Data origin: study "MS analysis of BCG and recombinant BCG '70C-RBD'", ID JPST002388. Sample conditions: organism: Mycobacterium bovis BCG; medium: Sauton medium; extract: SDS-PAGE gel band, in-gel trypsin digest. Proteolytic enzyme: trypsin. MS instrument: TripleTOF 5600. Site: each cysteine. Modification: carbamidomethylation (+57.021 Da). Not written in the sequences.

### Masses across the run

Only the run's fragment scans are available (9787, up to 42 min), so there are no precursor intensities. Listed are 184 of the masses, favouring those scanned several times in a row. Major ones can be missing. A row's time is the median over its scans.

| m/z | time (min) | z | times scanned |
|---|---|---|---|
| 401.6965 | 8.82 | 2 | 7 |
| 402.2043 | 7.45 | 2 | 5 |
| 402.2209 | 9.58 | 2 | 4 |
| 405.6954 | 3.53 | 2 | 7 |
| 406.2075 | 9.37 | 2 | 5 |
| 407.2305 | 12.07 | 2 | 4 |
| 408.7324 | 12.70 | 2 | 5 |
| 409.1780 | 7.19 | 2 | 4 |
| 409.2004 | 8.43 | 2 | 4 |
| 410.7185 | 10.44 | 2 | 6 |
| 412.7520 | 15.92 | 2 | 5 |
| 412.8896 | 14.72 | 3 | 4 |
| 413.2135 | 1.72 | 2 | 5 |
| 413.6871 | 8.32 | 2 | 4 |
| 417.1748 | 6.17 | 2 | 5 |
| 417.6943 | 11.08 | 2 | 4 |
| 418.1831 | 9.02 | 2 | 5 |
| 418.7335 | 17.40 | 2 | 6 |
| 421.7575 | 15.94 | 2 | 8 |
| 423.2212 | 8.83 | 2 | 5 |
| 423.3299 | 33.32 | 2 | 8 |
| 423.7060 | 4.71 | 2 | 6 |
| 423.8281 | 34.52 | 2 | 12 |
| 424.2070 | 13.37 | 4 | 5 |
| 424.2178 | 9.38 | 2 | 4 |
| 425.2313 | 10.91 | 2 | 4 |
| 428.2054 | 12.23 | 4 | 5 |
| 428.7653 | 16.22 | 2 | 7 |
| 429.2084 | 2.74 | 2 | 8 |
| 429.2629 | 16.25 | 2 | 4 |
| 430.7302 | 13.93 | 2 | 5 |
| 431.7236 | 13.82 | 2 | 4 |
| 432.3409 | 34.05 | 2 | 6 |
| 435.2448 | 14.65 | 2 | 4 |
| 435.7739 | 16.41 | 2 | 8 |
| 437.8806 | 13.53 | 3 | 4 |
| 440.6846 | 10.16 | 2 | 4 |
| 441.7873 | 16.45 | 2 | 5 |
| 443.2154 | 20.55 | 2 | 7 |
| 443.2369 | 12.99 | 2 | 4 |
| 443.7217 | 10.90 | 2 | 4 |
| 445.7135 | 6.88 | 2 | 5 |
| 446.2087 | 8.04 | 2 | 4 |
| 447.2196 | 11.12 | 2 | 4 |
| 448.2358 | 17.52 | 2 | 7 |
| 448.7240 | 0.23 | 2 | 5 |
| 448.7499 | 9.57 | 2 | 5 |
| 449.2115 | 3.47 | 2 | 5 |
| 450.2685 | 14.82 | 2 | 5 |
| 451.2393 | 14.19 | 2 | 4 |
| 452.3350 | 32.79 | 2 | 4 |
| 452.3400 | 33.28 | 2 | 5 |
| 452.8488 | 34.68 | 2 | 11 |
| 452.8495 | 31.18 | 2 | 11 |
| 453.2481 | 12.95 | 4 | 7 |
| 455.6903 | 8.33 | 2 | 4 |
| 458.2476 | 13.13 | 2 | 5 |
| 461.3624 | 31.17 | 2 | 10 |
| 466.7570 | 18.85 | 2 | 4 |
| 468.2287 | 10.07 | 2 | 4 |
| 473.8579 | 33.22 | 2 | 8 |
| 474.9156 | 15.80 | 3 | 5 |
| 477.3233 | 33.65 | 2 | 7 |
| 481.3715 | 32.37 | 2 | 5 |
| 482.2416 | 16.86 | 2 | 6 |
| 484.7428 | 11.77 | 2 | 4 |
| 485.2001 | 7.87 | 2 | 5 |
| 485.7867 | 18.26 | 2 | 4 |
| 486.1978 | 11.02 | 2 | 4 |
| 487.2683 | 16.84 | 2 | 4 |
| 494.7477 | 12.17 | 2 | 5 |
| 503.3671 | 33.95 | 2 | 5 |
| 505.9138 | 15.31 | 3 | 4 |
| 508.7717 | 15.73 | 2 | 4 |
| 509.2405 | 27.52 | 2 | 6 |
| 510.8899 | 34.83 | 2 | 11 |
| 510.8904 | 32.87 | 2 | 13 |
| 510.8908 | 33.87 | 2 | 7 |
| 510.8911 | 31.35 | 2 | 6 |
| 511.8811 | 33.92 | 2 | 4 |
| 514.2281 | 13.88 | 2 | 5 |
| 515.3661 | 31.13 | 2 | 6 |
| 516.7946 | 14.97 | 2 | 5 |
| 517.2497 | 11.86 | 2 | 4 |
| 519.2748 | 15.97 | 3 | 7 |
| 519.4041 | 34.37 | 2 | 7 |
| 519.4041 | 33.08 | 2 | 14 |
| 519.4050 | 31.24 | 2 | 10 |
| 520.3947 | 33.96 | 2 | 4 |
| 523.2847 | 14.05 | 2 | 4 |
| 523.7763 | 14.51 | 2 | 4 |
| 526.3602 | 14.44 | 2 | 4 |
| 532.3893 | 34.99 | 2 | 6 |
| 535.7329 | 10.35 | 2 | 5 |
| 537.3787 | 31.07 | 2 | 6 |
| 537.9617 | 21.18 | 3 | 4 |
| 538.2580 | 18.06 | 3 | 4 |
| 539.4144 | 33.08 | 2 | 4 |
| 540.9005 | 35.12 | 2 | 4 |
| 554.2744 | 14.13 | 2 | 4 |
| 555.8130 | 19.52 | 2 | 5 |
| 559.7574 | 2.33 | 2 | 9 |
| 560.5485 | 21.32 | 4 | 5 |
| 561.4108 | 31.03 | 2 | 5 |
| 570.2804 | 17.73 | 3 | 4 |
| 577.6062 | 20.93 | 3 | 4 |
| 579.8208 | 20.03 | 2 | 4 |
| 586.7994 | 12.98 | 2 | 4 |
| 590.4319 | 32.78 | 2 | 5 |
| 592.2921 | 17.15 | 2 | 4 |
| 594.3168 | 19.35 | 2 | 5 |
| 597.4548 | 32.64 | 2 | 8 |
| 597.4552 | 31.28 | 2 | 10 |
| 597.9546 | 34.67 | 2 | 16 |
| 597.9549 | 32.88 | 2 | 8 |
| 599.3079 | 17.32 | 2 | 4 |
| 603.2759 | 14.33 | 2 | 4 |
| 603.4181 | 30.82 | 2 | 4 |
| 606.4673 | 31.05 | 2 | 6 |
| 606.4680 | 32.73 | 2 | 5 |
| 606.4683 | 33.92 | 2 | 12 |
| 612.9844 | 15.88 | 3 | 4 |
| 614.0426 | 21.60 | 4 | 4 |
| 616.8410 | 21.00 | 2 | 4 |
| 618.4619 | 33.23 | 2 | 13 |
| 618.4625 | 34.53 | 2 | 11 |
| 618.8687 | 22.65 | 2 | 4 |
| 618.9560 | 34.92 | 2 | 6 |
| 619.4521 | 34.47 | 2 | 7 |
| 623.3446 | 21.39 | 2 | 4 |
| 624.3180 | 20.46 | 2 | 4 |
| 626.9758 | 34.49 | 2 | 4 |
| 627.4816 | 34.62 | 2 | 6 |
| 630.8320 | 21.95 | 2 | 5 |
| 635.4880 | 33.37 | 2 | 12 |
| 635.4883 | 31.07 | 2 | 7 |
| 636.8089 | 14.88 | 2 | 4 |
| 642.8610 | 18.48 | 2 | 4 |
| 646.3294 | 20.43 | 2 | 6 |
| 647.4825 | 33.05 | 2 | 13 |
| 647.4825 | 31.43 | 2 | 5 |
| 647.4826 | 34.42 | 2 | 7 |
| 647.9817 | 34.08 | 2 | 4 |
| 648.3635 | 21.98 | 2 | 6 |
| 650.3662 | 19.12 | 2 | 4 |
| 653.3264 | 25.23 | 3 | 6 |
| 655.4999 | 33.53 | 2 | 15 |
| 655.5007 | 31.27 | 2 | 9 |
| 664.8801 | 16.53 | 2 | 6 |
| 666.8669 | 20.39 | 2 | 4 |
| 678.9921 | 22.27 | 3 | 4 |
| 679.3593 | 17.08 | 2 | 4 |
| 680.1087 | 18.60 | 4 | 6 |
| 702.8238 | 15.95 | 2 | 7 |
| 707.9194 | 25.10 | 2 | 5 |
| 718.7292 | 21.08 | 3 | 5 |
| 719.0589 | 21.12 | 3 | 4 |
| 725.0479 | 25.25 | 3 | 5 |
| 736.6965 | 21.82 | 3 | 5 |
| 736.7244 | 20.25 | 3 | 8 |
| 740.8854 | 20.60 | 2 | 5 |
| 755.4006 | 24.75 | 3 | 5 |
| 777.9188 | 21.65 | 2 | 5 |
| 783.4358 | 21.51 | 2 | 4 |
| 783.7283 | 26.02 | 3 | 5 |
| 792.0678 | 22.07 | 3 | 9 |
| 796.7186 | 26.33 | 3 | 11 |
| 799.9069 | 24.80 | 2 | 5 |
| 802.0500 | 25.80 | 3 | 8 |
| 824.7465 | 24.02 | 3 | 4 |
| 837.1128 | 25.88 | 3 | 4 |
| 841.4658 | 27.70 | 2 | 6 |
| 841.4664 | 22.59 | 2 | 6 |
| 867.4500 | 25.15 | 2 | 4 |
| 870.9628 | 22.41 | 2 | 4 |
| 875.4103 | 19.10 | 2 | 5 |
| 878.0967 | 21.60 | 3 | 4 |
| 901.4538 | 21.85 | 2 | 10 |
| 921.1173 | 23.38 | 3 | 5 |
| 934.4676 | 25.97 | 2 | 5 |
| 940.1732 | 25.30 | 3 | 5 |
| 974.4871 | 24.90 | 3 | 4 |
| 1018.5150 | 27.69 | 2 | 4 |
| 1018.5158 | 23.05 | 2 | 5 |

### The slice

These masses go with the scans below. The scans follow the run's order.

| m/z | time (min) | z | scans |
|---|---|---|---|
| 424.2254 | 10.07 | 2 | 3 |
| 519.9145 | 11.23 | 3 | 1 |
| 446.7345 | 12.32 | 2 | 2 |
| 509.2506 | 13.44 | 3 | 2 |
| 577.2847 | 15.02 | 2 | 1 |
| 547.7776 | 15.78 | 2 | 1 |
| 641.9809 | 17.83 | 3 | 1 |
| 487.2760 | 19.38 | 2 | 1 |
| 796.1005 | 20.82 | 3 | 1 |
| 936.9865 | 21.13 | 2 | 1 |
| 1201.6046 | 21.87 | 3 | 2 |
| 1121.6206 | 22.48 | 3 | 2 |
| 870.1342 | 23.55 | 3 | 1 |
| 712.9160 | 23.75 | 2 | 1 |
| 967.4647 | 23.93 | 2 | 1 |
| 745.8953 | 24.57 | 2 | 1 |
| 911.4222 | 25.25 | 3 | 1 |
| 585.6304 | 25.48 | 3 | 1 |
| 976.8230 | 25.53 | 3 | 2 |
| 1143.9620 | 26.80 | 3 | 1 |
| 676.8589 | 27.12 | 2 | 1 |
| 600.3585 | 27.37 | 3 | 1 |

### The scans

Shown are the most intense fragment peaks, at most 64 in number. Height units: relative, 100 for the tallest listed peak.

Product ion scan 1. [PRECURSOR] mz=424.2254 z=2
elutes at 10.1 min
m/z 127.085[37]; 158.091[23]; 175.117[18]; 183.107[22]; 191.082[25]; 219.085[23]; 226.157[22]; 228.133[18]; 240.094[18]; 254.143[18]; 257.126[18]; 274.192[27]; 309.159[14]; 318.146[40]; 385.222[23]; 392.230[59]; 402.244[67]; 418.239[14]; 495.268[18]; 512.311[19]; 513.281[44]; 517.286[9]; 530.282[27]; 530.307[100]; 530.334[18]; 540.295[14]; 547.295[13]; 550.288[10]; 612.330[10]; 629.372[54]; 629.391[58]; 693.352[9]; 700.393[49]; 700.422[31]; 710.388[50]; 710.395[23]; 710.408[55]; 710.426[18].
First choice: M(+15.99)AVQQVR
Chance of being right: 0.99
Assigned peaks: 530.307: y4, 402.244: y3, 392.230: precursor-64^2, 629.372: y5, 513.281: y4-17, 318.146: b3, 700.422: y6, 274.192: y2, 191.082: a2, 219.085: b2, 158.091: y1-17, 385.222: y3-17, 175.117: y1, 228.133: int. VQ, 257.126: int. QQ, 612.330: y5-17

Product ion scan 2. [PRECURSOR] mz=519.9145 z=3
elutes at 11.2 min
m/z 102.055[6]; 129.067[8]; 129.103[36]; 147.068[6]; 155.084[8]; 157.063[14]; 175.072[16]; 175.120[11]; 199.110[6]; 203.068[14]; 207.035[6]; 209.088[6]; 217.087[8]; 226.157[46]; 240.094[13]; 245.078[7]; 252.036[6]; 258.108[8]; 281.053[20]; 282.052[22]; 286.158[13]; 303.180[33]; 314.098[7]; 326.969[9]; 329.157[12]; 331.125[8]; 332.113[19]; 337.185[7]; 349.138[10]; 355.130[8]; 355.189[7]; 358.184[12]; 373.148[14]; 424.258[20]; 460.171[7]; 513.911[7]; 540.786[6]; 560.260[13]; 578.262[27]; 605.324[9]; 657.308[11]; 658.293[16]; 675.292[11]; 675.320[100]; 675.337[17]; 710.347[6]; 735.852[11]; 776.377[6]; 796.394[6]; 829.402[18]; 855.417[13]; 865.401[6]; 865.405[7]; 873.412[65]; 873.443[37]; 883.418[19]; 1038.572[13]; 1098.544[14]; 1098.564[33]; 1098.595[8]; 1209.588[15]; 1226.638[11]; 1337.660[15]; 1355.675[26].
First choice: SDEQPKPTPGW(+31.99)QR
Chance of being right: 0.90
Assigned peaks: 675.320: y5, 873.412: y7, 226.157: int. PK, 303.180: y2, 1098.564: y9, 578.262: y4, 1355.675: y11, 424.258: int. PKPT, 883.418: b8, 332.113: b3, 175.072: a2, 658.293: y5-17, 1209.588: y10-17, 1337.660: y11-18, 203.068: b2, 373.148: int. PGW(+31.99), 240.094: int. EQ-18, 560.260: y4-18, 286.158: y2-17, 855.417: y7-18, 175.120: y1, 735.852: y12^2, 1226.638: y10, 605.324: y10-17^2, 155.084: int. PG, 217.087: int. DE-28, 258.108: int. EQ, 314.098: b3-18, 245.078: int. DE, 460.171: b4, 513.911: precursor-18^3, 865.405: b8-18, 776.377: y6, 540.786: y9-18^2, 102.055: imm(E), 199.110: int. PT

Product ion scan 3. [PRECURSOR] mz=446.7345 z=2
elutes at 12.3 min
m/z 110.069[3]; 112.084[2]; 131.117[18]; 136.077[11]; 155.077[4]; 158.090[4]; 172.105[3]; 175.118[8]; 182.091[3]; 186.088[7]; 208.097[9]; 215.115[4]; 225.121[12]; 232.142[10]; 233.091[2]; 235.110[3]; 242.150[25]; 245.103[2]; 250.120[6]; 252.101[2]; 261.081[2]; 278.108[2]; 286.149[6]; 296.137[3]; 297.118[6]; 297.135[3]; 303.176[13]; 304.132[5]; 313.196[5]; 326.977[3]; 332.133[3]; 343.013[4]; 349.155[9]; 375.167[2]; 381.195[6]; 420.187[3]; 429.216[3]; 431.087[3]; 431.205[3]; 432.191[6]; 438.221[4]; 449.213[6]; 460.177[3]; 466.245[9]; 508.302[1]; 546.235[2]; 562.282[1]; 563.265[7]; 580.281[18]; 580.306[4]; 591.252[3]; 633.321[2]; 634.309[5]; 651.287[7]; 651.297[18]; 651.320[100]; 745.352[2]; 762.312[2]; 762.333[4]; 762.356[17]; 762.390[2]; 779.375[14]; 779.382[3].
First choice: LQANYAGR
Chance of being right: 0.99
Assigned peaks: 651.320: y6, 242.150: b2, 580.281: y5, 762.356: y7-17, 303.176: y3, 225.121: b2-17, 136.077: imm(Y), 232.142: y2, 466.245: y4, 349.155: int. ANY, 175.118: y1, 563.265: y5-17, 186.088: int. AN, 286.149: y3-17, 449.213: y4-17, 250.120: int. NY-28, 313.196: b3, 634.309: y6-17, 158.090: y1-17, 215.115: y2-17, 438.221: precursor-17^2, 779.382: y7, 235.110: int. YA, 420.187: int. ANYA, 112.084: imm(R-17), 278.108: int. NY

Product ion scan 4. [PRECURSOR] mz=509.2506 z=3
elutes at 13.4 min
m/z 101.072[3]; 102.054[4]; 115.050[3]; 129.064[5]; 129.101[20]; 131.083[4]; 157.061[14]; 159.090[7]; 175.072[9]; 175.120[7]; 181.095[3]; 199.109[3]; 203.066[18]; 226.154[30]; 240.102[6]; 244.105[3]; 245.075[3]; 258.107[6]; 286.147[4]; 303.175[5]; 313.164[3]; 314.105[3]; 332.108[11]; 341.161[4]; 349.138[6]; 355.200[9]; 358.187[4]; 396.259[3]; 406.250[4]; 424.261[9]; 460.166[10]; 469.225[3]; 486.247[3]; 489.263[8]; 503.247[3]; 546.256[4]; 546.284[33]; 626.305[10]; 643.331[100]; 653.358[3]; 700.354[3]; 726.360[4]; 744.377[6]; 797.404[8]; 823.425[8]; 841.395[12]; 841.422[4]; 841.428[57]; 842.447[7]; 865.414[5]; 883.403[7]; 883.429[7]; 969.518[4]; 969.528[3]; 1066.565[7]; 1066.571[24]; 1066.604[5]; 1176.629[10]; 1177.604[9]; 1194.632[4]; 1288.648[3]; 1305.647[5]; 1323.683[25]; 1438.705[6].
Against scan 2, the neutral mass is about 31.99 Da lighter. Shared peaks include scan 2's b2, b3, b4, b8, y1 and y2. Moved by the same mass: scan 2's y5 to 643.331, y6 to 744.377, y7 to 841.428, y9 to 1066.571, y10 to 1194.632.
First choice: SDEQPKPTPGWQR
Chance of being right: 0.99
Assigned peaks: 643.331: y5, 841.428: y7, 546.284: y4, 226.154: int. PK, 1323.683: y11, 1066.571: y9, 203.066: b2, 332.108: b3, 460.166: b4, 626.305: y5-17, 1176.629: y10-18, 175.072: a2, 1177.604: y10-17, 424.261: int. PKPT, 823.425: y7-18, 489.263: y3, 159.090: imm(W), 175.120: y1, 883.403: b8, 744.377: y6, 1438.705: y12, 258.107: int. EQ, 240.102: int. EQ-18, 303.175: y2, 1305.647: y11-18, 865.414: b8-18, 286.147: y2-17, 102.054: imm(E), 341.161: int. PGW, 726.360: y6-18, 1194.632: y10, 245.075: int. DE, 469.225: int. PGWQ, 244.105: int. GW, 314.105: b3-18, 503.247: precursor-18^3, 969.528: y8, 101.072: imm(Q), 181.095: int. PT-18, 199.109: int. PT

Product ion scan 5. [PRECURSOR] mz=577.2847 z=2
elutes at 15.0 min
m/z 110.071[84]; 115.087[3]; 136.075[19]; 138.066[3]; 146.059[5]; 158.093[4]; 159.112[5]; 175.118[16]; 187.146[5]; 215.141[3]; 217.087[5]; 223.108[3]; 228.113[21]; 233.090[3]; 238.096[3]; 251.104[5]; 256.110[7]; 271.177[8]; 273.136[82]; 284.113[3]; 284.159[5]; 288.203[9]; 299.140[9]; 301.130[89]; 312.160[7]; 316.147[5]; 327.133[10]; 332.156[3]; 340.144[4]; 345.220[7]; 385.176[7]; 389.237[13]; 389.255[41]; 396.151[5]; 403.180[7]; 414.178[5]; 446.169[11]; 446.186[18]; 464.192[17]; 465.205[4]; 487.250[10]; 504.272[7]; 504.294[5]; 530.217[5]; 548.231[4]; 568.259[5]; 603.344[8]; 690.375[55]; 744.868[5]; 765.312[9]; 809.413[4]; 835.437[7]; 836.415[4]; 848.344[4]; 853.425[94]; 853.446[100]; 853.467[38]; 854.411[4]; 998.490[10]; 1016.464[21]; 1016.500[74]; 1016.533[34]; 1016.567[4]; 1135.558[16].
First choice: HYYSVDTIR
Chance of being right: 0.99
Assigned peaks: 853.446: y7, 301.130: b2, 110.071: imm(H), 273.136: a2, 1016.500: y8, 690.375: y6, 389.255: y3, 136.075: imm(Y), 446.186: b3-18, 464.192: b3, 175.118: y1, 487.250: y4-17, 998.490: y8-18, 327.133: int. YY, 288.203: y2, 765.312: b6, 299.140: int. YY-28, 603.344: y5, 271.177: y2-17, 504.272: y4, 403.180: int. SVDT, 835.437: y7-18, 251.104: int. YS, 316.147: int. VDT, 187.146: int. TI-28, 836.415: y7-17, 158.093: y1-17, 848.344: b7-18, 215.141: int. TI, 223.108: int. YS-28, 233.090: int. YS-18

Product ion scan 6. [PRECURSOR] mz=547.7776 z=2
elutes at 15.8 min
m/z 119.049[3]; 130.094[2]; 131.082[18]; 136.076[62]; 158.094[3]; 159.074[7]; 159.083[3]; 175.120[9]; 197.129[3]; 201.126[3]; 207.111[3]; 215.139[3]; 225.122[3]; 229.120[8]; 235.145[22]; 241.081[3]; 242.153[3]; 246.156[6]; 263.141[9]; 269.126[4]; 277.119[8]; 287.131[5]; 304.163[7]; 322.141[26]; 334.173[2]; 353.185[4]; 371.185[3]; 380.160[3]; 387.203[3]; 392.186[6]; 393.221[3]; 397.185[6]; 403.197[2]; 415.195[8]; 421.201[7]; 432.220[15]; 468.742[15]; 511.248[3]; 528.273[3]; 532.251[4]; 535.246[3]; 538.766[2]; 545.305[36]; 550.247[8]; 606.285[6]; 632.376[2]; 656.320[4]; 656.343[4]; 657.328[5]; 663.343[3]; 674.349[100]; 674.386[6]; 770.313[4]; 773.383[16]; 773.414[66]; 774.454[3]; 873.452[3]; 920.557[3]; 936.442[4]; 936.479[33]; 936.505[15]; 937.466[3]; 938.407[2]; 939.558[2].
First choice: SAYVELQER
Chance of being right: 0.99
Assigned peaks: 674.349: y5, 773.414: y6, 136.076: imm(Y), 545.305: y4, 936.479: y7, 322.141: b3, 235.145: int. YV-28, 131.082: a2, 773.383: b7-18, 468.742: y7^2, 432.220: y3, 175.120: y1, 263.141: int. YV, 415.195: y3-17, 229.120: int. VE, 550.247: b5, 159.074: b2, 304.163: y2, 421.201: b4, 392.186: int. YVE, 287.131: y2-17, 657.328: y5-17, 532.251: b5-18, 656.343: y5-18, 242.153: int. LQ, 201.126: int. VE-28, 528.273: y4-17, 387.203: y6^2, 663.343: b6, 158.094: y1-17, 334.173: int. AYV, 403.197: b4-18, 538.766: precursor-18^2

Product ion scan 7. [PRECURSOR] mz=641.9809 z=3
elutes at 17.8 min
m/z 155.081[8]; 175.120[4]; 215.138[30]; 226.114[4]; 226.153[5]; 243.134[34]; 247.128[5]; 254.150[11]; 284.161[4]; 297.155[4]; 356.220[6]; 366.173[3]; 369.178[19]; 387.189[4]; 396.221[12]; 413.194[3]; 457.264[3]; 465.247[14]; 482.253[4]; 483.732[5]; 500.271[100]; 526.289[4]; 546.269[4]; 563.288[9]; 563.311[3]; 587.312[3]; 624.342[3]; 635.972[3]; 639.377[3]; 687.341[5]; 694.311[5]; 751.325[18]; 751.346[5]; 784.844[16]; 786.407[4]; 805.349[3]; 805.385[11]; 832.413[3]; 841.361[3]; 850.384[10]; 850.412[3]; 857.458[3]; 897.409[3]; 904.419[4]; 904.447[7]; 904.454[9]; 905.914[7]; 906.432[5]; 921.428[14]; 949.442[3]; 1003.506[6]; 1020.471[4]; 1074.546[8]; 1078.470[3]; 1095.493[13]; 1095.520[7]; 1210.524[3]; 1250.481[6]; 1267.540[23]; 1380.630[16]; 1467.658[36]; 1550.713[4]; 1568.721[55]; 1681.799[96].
First choice: LEITSLGDESCRPQYR
Chance of being right: 0.99
Assigned peaks: 1681.799: y14, 1568.721: y13, 1467.658: y12, 243.134: b2, 215.138: a2, 1267.540: y10, 1380.630: y11, 784.844: y13^2, 1095.493: y8, 563.288: y4, 905.914: y15^2, 356.220: b3, 483.732: y7^2, 175.120: y1, 526.289: b5-18, 1550.713: y13-18, 546.269: y4-17, 226.114: int. PQ, 1210.524: y9, 457.264: b4, 949.442: y7-17, 635.972: precursor-18^3, 897.409: y15-17^2, 639.377: b6-18, 1078.470: y8-17, 832.413: y14-18^2

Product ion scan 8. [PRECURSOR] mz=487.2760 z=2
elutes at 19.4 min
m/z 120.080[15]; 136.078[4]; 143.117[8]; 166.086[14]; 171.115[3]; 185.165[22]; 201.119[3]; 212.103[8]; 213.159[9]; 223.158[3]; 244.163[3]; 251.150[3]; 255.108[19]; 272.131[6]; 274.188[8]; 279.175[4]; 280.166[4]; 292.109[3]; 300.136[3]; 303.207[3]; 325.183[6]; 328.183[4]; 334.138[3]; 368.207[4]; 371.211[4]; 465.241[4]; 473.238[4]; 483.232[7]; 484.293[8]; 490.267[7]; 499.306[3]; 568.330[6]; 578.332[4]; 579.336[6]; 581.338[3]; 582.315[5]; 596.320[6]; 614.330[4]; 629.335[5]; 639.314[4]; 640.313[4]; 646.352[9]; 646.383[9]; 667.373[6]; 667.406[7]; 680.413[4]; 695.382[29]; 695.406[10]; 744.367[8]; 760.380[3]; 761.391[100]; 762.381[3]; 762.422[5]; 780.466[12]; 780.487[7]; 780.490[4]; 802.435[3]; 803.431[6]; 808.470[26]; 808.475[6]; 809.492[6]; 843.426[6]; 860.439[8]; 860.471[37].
First choice: IVDRPNLF
Chance of being right: 0.99
Assigned peaks: 761.391: y6, 860.471: y7, 695.382: b6, 808.470: b7, 185.165: a2, 120.080: imm(F), 166.086: y1, 780.466: a7, 213.159: b2, 646.352: y5, 744.367: y6-17, 212.103: int. PN, 484.293: b4, 490.267: y4, 483.232: int. DRPN, 843.426: y7-17, 325.183: int. PNL, 272.131: int. DR, 629.335: y5-17, 473.238: y4-17, 279.175: y2, 368.207: int. RPN, 328.183: b3, 581.338: b5

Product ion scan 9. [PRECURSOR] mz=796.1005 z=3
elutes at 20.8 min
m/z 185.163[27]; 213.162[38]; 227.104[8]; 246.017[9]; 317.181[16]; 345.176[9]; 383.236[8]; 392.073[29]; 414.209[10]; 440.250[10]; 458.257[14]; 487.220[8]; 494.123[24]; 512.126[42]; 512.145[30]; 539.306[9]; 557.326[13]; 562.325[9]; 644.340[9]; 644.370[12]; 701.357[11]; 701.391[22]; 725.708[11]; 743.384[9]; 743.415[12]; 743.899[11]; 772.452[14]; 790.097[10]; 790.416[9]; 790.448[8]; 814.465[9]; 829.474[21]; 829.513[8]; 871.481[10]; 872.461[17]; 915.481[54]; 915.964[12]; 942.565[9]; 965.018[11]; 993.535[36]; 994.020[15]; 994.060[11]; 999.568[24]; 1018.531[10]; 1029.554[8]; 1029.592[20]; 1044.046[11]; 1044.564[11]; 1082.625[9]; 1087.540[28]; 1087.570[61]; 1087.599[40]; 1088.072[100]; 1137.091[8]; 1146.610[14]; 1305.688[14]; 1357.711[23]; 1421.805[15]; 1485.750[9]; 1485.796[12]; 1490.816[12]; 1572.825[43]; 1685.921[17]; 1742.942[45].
First choice: IVSTGVSGLSPEIM(+15.99)GLGPIEASKK
Chance of being right: 0.99
Assigned peaks: 1088.072: y22^2 isotope, 1087.570: y22^2, 915.481: y18^2, 1742.942: y17, 1572.825: y15, 213.162: b2, 993.535: y20^2, 185.163: a2, 999.568: y10, 701.391: b8, 829.474: y8, 1685.921: y16, 994.020: y20^2 isotope, 1421.805: y14-64, 772.452: y7, 1146.610: y11, 458.257: b5, 557.326: b6, 644.370: b7, 1485.796: y14, 743.415: y14^2, 1044.564: y21^2 isotope, 1044.046: y21^2, 965.018: y19^2, 790.097: precursor-18^3, 440.250: b5-18, 345.176: int. VSTG, 562.325: y5, 942.565: y9, 539.306: b6-18, 1082.625: y11-64, 790.416: precursor-17^3, 814.465: b9, 383.236: b4-18, 487.220: int. PEIM(+15.99), 227.104: int. PE, 1137.091: y23^2

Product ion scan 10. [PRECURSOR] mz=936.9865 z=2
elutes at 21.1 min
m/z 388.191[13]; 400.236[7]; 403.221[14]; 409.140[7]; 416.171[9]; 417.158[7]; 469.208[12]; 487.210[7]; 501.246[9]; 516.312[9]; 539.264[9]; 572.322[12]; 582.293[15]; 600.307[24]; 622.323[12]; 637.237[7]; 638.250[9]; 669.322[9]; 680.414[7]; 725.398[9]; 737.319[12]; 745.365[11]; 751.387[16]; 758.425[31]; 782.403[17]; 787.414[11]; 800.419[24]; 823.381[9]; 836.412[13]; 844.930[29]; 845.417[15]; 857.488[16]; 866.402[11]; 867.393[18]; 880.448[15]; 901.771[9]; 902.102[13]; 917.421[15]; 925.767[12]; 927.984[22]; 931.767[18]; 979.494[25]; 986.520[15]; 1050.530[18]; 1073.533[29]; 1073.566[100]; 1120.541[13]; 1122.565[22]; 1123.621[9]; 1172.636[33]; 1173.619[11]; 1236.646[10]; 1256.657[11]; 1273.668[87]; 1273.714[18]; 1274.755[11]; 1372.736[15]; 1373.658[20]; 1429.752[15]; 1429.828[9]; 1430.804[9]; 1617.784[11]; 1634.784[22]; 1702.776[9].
First choice: IAN(+0.98)GSGVTVSEVNQLVER
Chance of being right: 0.95
Assigned peaks: 1073.566: y9, 1273.668: y11, 1172.636: y10, 758.425: y6, 844.930: y16^2, 800.419: b9, 600.307: b7, 927.984: precursor-18^2, 782.403: b9-18, 857.488: y7, 582.293: b7-18, 880.448: y17^2, 986.520: y8, 1429.752: y13, 845.417: y16^2 isotope, 1372.736: y12, 403.221: y3, 836.412: y16-17^2, 787.414: y15^2, 1256.657: y11-17, 501.246: b6, 516.312: y4

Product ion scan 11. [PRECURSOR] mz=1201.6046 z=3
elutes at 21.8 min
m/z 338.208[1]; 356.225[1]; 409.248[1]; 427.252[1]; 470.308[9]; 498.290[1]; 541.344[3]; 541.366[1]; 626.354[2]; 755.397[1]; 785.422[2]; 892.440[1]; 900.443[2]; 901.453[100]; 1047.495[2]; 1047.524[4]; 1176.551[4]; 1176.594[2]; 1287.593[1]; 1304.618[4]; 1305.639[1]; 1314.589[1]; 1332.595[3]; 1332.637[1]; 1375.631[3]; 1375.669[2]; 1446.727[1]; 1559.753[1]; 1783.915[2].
First choice: AQAELGVAVADSVLADYERVVDDVDLASISARER
Chance of being right: 0.60
Also possible: anything else (confidence 0.40)
Assigned peaks: 1783.915: y16-17, 1446.727: y13, 892.440: y16-17^2

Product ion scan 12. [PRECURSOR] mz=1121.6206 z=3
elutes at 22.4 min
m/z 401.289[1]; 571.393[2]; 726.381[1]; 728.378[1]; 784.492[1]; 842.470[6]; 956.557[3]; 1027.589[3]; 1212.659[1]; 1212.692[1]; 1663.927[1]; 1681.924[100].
First choice: VSSNEVSLDVPIRDLGLKSIDVLAIPGDLGDR
Chance of being right: 0.45
Also possible: ITYRTAVADAIEQRLYTPVVGAVAAMAELLR isolated at M+1 (confidence 0.20); anything else (confidence 0.35)
The evidence is split between these peptides.
Assigned peaks (best match): 1681.924: b16, 842.470: y8, 1663.927: b16-18

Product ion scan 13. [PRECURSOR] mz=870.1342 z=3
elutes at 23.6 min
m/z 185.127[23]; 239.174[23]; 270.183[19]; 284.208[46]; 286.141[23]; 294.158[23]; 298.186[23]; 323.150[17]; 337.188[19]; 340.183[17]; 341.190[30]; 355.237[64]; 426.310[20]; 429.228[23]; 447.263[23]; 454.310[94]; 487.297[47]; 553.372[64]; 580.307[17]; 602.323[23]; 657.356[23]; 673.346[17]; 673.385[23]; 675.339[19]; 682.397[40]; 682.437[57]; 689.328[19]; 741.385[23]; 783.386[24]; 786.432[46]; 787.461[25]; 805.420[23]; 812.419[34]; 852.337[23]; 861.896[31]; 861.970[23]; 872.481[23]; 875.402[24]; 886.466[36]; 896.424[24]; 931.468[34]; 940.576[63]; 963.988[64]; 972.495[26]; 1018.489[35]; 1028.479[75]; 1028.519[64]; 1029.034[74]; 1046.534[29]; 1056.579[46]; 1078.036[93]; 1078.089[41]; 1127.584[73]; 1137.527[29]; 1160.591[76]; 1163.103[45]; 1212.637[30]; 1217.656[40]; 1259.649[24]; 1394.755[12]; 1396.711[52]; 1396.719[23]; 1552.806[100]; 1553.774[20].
First choice: ALVAVVEGM(+15.99)VAGVHVTSADIADQLAR
Chance of being right: 0.90
Assigned peaks: 1552.806: y15, 454.310: b5, 1078.036: y21^2, 1160.591: y11, 1029.034: y20^2 isotope, 1127.584: y22^2, 553.372: b6, 355.237: b4, 963.988: y19^2, 1028.519: y20^2, 487.297: y4, 284.208: b3, 1056.579: b11, 786.432: y7, 1163.103: y23^2, 1217.656: b25^2, 682.397: b7, 886.466: b9, 812.419: y16^2, 1212.637: b13, 972.495: y9, 1259.649: y12, 294.158: int. GVH, 602.323: y5, 861.970: y17^2, 185.127: b2, 286.141: int. VEG, 1396.719: y13, 426.310: a5, 270.183: int. VAV, 337.188: y6^2, 673.346: y6

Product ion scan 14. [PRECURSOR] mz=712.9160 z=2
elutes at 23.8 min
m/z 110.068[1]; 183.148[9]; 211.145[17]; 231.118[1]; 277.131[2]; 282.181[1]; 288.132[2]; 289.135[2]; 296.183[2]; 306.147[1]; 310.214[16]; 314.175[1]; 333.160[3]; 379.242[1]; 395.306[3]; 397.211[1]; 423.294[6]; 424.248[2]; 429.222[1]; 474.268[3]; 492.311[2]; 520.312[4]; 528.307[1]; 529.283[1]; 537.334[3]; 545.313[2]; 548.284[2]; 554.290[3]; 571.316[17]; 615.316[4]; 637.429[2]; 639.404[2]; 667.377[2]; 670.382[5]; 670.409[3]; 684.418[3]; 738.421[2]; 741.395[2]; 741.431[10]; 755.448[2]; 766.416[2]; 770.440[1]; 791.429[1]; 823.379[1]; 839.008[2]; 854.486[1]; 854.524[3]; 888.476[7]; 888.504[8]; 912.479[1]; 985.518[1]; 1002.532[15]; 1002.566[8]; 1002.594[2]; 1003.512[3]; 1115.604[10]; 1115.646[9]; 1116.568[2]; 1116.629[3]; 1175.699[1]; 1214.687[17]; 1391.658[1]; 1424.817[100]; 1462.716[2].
First choice: PIVINFAVPIADR
Chance of being right: 0.99
Assigned peaks: 1424.817: precursor, 211.145: b2, 571.316: y5, 1214.687: y11, 310.214: b3, 1002.532: y9, 1115.604: y10, 741.431: y7, 183.148: a2, 888.504: y8, 423.294: b4, 670.382: y6, 520.312: b5-17, 474.268: y4, 554.290: y5-17, 333.160: int. NFA, 537.334: b5, 854.524: b8, 395.306: a4, 684.418: b6, 755.448: b7, 738.421: b7-17, 667.377: b6-17, 397.211: int. PIAD, 985.518: y9-17, 282.181: int. PIA

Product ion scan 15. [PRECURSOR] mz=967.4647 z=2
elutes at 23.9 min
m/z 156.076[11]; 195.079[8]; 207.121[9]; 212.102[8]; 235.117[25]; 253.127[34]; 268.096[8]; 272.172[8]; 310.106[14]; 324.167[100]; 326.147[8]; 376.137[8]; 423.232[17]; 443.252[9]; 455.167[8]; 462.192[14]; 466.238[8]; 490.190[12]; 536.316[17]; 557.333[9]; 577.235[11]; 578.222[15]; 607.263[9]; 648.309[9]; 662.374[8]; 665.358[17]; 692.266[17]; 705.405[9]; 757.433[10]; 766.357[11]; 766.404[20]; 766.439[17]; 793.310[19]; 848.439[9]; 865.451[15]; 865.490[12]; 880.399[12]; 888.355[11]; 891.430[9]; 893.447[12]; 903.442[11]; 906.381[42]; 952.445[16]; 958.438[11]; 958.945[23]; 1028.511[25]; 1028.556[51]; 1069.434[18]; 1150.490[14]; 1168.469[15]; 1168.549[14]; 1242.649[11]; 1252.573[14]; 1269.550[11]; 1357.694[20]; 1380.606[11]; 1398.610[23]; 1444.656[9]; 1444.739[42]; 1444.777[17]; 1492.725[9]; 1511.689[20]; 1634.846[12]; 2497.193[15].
First choice: NPDYSDTLYVTELVAPH
Chance of being right: 0.95
Assigned peaks: 324.167: y3, 1028.556: y9, 906.381: b8, 1444.739: y13, 253.127: y2, 235.117: y2-18, 958.945: precursor-17^2, 1398.610: b12, 1511.689: b13, 766.404: y7, 1357.694: y12, 793.310: b7, 1069.434: b9, 665.358: y6, 423.232: y4, 536.316: y5, 692.266: b6, 1150.490: b10-18, 310.106: b3-17, 462.192: a4, 1168.549: b10, 1252.573: b11-17, 865.490: y8, 490.190: b4, 1242.649: y11, 1269.550: b11, 156.076: y1, 577.235: b5, 888.355: b8-18, 958.438: precursor-18^2, 1380.606: b12-18, 443.252: int. VTEL, 195.079: b2-17, 212.102: b2

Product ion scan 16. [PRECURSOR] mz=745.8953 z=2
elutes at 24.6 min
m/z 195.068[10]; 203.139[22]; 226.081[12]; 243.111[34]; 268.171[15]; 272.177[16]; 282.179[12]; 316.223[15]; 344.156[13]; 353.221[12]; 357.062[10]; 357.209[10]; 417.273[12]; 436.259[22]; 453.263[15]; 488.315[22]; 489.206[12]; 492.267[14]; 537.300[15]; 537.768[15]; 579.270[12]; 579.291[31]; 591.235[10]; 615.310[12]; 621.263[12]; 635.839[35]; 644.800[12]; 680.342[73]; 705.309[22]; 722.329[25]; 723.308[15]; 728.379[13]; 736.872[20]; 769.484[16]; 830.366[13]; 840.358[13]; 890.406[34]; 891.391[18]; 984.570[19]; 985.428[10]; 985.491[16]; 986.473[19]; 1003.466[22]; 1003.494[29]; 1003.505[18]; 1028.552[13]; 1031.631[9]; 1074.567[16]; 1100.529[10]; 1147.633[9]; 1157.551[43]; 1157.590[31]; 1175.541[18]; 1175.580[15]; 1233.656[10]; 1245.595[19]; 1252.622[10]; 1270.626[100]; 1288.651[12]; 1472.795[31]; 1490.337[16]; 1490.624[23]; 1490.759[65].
First choice: NQTYNTPAIATLAL
Chance of being right: 0.99
Assigned peaks: 1270.626: b12-18, 1157.551: b11-18, 890.406: b8, 243.111: b2, 1003.494: b9, 722.329: b6, 203.139: y2, 488.315: y5, 984.570: y10, 986.473: b9-17, 985.491: b9-18, 769.484: y8, 316.223: y3, 1175.580: b11, 344.156: b3, 226.081: b2-17, 282.179: int. PAI, 353.221: int. PAIA, 417.273: y4, 489.206: b4-18, 621.263: b5, 1288.651: b12, 357.209: int. AIAT, 1147.633: y11

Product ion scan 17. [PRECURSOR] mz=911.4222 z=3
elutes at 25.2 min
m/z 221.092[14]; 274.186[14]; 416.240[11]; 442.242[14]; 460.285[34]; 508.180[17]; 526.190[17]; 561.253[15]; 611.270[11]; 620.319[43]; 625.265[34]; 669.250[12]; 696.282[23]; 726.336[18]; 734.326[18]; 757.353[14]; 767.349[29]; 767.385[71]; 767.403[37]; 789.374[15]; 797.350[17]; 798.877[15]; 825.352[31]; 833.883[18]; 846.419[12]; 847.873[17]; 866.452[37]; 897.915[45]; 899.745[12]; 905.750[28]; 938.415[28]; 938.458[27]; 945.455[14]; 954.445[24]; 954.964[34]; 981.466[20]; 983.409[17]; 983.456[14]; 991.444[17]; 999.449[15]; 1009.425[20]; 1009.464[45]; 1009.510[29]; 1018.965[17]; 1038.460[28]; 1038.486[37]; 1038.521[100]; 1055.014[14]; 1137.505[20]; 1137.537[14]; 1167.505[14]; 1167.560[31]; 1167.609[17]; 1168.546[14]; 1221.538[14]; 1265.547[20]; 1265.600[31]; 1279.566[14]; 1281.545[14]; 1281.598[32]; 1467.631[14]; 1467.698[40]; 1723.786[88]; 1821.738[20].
First choice: GYASM(+15.99)VAELAGAQWNEGDVFCSVVR
Chance of being right: 0.99
Assigned peaks: 1038.521: y9, 1723.786: y15, 767.385: y6, 1009.464: b10, 897.915: y16^2, 620.319: y5, 1467.698: y12, 866.452: y7, 460.285: y4, 625.265: b6, 1281.598: y11, 1167.560: y10, 825.352: b8, 1265.600: b13, 905.750: precursor-17^3, 938.415: b9, 954.445: y17^2, 696.282: b7, 981.466: y8, 833.883: y14^2, 734.326: y12^2, 797.350: a8, 991.444: b10-18, 508.180: b5-18, 526.190: b5, 1018.965: y18^2, 789.374: y13-18^2, 1137.537: b12, 221.092: b2, 274.186: y2, 945.455: y17-18^2, 1168.546: y21-18^2

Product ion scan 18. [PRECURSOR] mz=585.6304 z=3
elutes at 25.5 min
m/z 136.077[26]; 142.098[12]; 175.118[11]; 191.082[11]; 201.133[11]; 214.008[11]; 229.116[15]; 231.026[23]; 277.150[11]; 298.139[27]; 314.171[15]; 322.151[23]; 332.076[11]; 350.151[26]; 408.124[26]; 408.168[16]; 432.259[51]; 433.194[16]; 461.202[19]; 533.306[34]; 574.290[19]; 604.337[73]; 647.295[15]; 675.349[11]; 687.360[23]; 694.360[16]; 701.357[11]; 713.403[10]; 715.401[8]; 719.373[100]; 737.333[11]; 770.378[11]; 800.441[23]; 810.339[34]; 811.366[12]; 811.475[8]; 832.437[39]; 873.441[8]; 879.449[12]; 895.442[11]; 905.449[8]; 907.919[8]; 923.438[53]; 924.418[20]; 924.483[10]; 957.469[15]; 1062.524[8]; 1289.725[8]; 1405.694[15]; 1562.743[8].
First choice: YWPAEYLIDATGTVR
Chance of being right: 0.99
Assigned peaks: 719.373: y7, 604.337: y6, 923.438: b7, 432.259: y4, 832.437: y8, 533.306: y5, 810.339: b6, 298.139: int. PAE, 136.077: imm(Y), 350.151: b2, 322.151: a2, 461.202: int. PAEY, 574.290: int. PAEYL, 694.360: y13-18^2, 229.116: int. ID, 647.295: b5, 1405.694: y13, 701.357: y7-18, 895.442: a7, 175.118: y1, 905.449: b7-18, 1562.743: b14-18

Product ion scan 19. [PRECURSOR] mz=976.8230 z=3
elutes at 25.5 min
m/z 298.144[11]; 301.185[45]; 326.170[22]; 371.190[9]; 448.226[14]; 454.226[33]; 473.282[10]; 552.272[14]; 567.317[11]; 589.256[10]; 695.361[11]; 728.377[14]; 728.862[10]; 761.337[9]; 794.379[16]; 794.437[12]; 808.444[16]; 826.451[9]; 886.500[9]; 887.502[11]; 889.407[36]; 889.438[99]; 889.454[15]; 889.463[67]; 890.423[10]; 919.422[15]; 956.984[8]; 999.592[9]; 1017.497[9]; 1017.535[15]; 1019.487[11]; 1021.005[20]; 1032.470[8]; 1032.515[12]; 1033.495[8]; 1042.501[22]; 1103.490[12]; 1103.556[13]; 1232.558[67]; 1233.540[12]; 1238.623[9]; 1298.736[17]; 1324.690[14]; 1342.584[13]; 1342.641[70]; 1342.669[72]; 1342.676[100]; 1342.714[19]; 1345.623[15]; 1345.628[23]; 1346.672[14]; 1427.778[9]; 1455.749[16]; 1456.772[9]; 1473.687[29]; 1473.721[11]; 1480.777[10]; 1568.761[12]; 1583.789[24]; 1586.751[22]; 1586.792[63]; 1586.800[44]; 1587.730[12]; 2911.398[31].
First choice: W(+31.99)MGSGPLTGLAEIQLPDLQPGSSIM(+15.99)PGK
Chance of being right: 0.20
Also possible: WM(+31.99)GSGPLTGLAEIQLPDLQPGSSIM(+15.99)PGK (confidence 0.15); anything else (confidence 0.65)
The fragments leave the site open.
Assigned peaks (best match): 889.438: y9, 1342.669: y13, 1232.558: b12, 1586.792: b15, 301.185: y3, 454.226: int. QLPD, 1583.789: y15, 1345.628: b13, 326.170: int. LPD, 1455.749: y14, 919.422: b9, 728.377: y14^2, 1324.690: y13-18, 448.226: y4, 1346.672: y27-18^2, 1568.761: b15-18, 1103.490: b11, 1473.721: b14, 589.256: int. PGSSIM(+15.99), 1017.497: y10, 1456.772: y14 isotope, 761.337: b7, 371.190: int. EIQ, 1032.470: b10

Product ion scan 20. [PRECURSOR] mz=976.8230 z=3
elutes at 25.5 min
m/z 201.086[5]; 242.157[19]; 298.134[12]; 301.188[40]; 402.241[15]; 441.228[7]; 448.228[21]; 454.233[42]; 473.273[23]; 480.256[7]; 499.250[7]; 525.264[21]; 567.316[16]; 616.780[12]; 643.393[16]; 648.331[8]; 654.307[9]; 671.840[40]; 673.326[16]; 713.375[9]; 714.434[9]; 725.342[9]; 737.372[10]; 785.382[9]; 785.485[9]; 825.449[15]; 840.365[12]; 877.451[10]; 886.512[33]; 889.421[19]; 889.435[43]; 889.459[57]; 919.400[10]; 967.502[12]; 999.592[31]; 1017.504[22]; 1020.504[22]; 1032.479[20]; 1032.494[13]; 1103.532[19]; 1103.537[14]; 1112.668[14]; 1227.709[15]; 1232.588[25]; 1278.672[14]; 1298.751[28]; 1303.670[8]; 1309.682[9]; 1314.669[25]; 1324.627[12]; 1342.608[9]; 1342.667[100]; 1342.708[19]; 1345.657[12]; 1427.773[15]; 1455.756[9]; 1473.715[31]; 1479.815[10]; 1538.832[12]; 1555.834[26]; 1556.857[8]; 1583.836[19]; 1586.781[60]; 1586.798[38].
First choice: WM(+31.99)GSGPLTGLAEIQLPDLQPGSSIM(+15.99)PGK
Chance of being right: 0.20
Also possible: W(+31.99)MGSGPLTGLAEIQLPDLQPGSSIM(+15.99)PGK (confidence 0.20); anything else (confidence 0.60)
The fragments leave the site open.
Assigned peaks (best match): 1342.667: y13, 1586.781: b15, 889.435: y9, 454.233: int. QLPD, 301.188: y3, 671.840: y13^2, 1473.715: b14, 1232.588: b12, 1017.504: y10, 448.228: y4, 1032.479: b10, 1103.532: b11, 1583.836: y15, 825.449: y9-64, 1278.672: y13-64, 1324.627: y13-18, 1345.657: b13, 919.400: b9, 1455.756: y14, 648.331: y6

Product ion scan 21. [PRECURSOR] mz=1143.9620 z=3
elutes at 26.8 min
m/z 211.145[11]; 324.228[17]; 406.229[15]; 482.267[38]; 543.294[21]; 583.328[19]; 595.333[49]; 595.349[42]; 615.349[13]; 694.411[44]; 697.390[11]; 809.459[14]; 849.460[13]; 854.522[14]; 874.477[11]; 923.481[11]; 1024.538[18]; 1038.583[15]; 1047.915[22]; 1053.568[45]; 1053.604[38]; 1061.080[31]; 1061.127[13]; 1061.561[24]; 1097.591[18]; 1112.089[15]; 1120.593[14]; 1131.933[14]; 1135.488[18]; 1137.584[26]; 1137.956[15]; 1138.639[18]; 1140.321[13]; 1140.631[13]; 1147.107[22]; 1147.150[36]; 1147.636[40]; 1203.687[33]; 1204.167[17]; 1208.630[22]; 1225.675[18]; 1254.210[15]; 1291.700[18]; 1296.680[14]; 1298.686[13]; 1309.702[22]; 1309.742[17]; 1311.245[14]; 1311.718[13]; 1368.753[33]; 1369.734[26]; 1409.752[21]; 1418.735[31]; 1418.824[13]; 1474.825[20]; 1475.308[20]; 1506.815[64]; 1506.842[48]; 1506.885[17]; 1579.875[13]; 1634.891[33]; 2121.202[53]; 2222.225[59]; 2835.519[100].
First choice: N(+0.98)GVPLIVDNTIATPYLIQPLAQGADIVVHSATK
Chance of being right: 0.90
Assigned peaks: 2835.519: y27, 1506.815: y15, 2222.225: y21, 2121.202: y20, 694.411: b7, 595.349: b6, 1147.636: y22^2 isotope, 482.267: b5, 1053.604: y30^3, 1147.150: y22^2, 1368.753: y26^2, 1203.687: y23^2, 1634.891: y16, 1061.080: y20^2, 1137.584: b11, 1208.630: b12, 1309.702: b13, 1409.752: y14, 543.294: y5, 1474.825: y28^2, 1475.308: y28^2 isotope, 1024.538: b10, 1225.675: y12, 1291.700: b13-18, 1138.639: y22-17^2, 1097.591: y11, 324.228: int. PLI, 406.229: y4, 1137.956: precursor-18^3, 1254.210: y24^2, 1311.245: y25^2, 854.522: y8, 809.459: b8, 1120.593: b11-17, 1296.680: y13, 1579.875: y30^2, 615.349: int. PYLIQ, 923.481: b9, 211.145: int. PL, 874.477: y17^2

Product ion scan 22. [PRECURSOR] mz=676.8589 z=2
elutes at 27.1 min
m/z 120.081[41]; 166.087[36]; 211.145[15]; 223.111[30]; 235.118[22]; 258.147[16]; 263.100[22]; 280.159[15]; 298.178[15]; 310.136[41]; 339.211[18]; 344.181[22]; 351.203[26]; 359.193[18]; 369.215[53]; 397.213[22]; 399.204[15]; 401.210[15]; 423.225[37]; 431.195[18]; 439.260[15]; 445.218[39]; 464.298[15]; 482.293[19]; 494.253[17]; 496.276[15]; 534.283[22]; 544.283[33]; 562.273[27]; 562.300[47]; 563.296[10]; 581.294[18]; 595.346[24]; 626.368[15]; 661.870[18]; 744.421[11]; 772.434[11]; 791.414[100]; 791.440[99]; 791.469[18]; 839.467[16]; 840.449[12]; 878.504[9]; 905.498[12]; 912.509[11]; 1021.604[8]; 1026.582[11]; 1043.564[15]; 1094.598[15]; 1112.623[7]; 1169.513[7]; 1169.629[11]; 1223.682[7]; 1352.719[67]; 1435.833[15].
First choice: FDVSLPLSAISGF
Chance of being right: 0.99
Assigned peaks: 791.440: y8, 1352.719: precursor, 369.215: int. PLSA, 562.300: b5, 120.081: imm(F), 310.136: y3, 423.225: y4, 166.087: y1, 544.283: b5-18, 223.111: y2, 263.100: b2, 482.293: int. PLSAI, 359.193: int. SAIS, 431.195: b4-18, 581.294: y6, 494.253: y5, 258.147: int. ISG, 298.178: int. SLP, 1043.564: b10, 744.421: a7, 1169.629: b12-18, 772.434: b7, 912.509: b9-18, 563.296: y6-18, 1112.623: b11-18

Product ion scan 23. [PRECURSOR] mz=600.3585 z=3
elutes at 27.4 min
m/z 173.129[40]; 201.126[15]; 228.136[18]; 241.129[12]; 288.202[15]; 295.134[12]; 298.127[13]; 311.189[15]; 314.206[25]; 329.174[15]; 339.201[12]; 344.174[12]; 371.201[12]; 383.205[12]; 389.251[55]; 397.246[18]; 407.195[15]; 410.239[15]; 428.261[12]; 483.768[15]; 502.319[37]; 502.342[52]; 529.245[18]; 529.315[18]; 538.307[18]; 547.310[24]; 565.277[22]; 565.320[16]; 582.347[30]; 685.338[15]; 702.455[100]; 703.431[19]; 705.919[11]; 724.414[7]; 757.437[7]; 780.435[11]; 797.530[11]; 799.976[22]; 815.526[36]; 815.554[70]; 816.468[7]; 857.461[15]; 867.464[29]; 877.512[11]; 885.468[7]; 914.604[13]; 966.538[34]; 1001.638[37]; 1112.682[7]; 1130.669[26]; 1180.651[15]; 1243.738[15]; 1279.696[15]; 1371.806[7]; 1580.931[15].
First choice: SIGAVGALESVLTVLTLR
Chance of being right: 0.99
Assigned peaks: 702.455: y6, 389.251: y3, 502.342: y4, 173.129: a2, 1001.638: y9, 815.526: y7, 966.538: b11-18, 867.464: b10-18, 1130.669: y10, 314.206: int. VLT, 799.976: y16^2, 538.307: b7-18, 228.136: int. GAV, 201.126: b2, 288.202: y2, 329.174: b4, 410.239: b5-18, 857.461: a10, 1180.651: b13-18, 1243.738: y11, 1279.696: b14-18, 1580.931: y16-18, 914.604: y8, 428.261: b5, 780.435: b9-18, 797.530: y7-18, 1371.806: y13, 885.468: b10, 1112.682: y10-18

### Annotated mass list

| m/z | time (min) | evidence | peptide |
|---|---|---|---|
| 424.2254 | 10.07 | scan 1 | M(+15.99)AVQQVR |
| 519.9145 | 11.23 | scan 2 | SDEQPKPTPGW(+31.99)QR |
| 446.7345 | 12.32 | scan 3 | LQANYAGR |
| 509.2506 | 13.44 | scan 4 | SDEQPKPTPGWQR |
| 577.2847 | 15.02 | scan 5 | HYYSVDTIR |
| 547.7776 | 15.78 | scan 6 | SAYVELQER |
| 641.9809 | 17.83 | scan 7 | LEITSLGDESCRPQYR |
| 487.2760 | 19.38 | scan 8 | IVDRPNLF |
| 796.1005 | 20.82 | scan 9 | IVSTGVSGLSPEIM(+15.99)GLGPIEASKK |
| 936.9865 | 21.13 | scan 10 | IAN(+0.98)GSGVTVSEVNQLVER |
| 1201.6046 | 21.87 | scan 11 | AQAELGVAVADSVLADYERVVDDVDLASISARER (uncertain) |
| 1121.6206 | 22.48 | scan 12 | VSSNEVSLDVPIRDLGLKSIDVLAIPGDLGDR (only a guess) |
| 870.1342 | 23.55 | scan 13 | ALVAVVEGM(+15.99)VAGVHVTSADIADQLAR |
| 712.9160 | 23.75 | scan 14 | PIVINFAVPIADR |
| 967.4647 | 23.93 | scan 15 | NPDYSDTLYVTELVAPH |
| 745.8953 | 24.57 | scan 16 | NQTYNTPAIATLAL |
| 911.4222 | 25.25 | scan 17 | GYASM(+15.99)VAELAGAQWNEGDVFCSVVR |
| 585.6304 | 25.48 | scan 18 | YWPAEYLIDATGTVR |
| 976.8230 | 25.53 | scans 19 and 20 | W(+31.99)MGSGPLTGLAEIQLPDLQPGSSIM(+15.99)PGK (only a guess) |
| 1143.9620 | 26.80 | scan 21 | N(+0.98)GVPLIVDNTIATPYLIQPLAQGADIVVHSATK |
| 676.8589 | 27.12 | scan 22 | FDVSLPLSAISGF |
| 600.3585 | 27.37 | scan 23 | SIGAVGALESVLTVLTLR |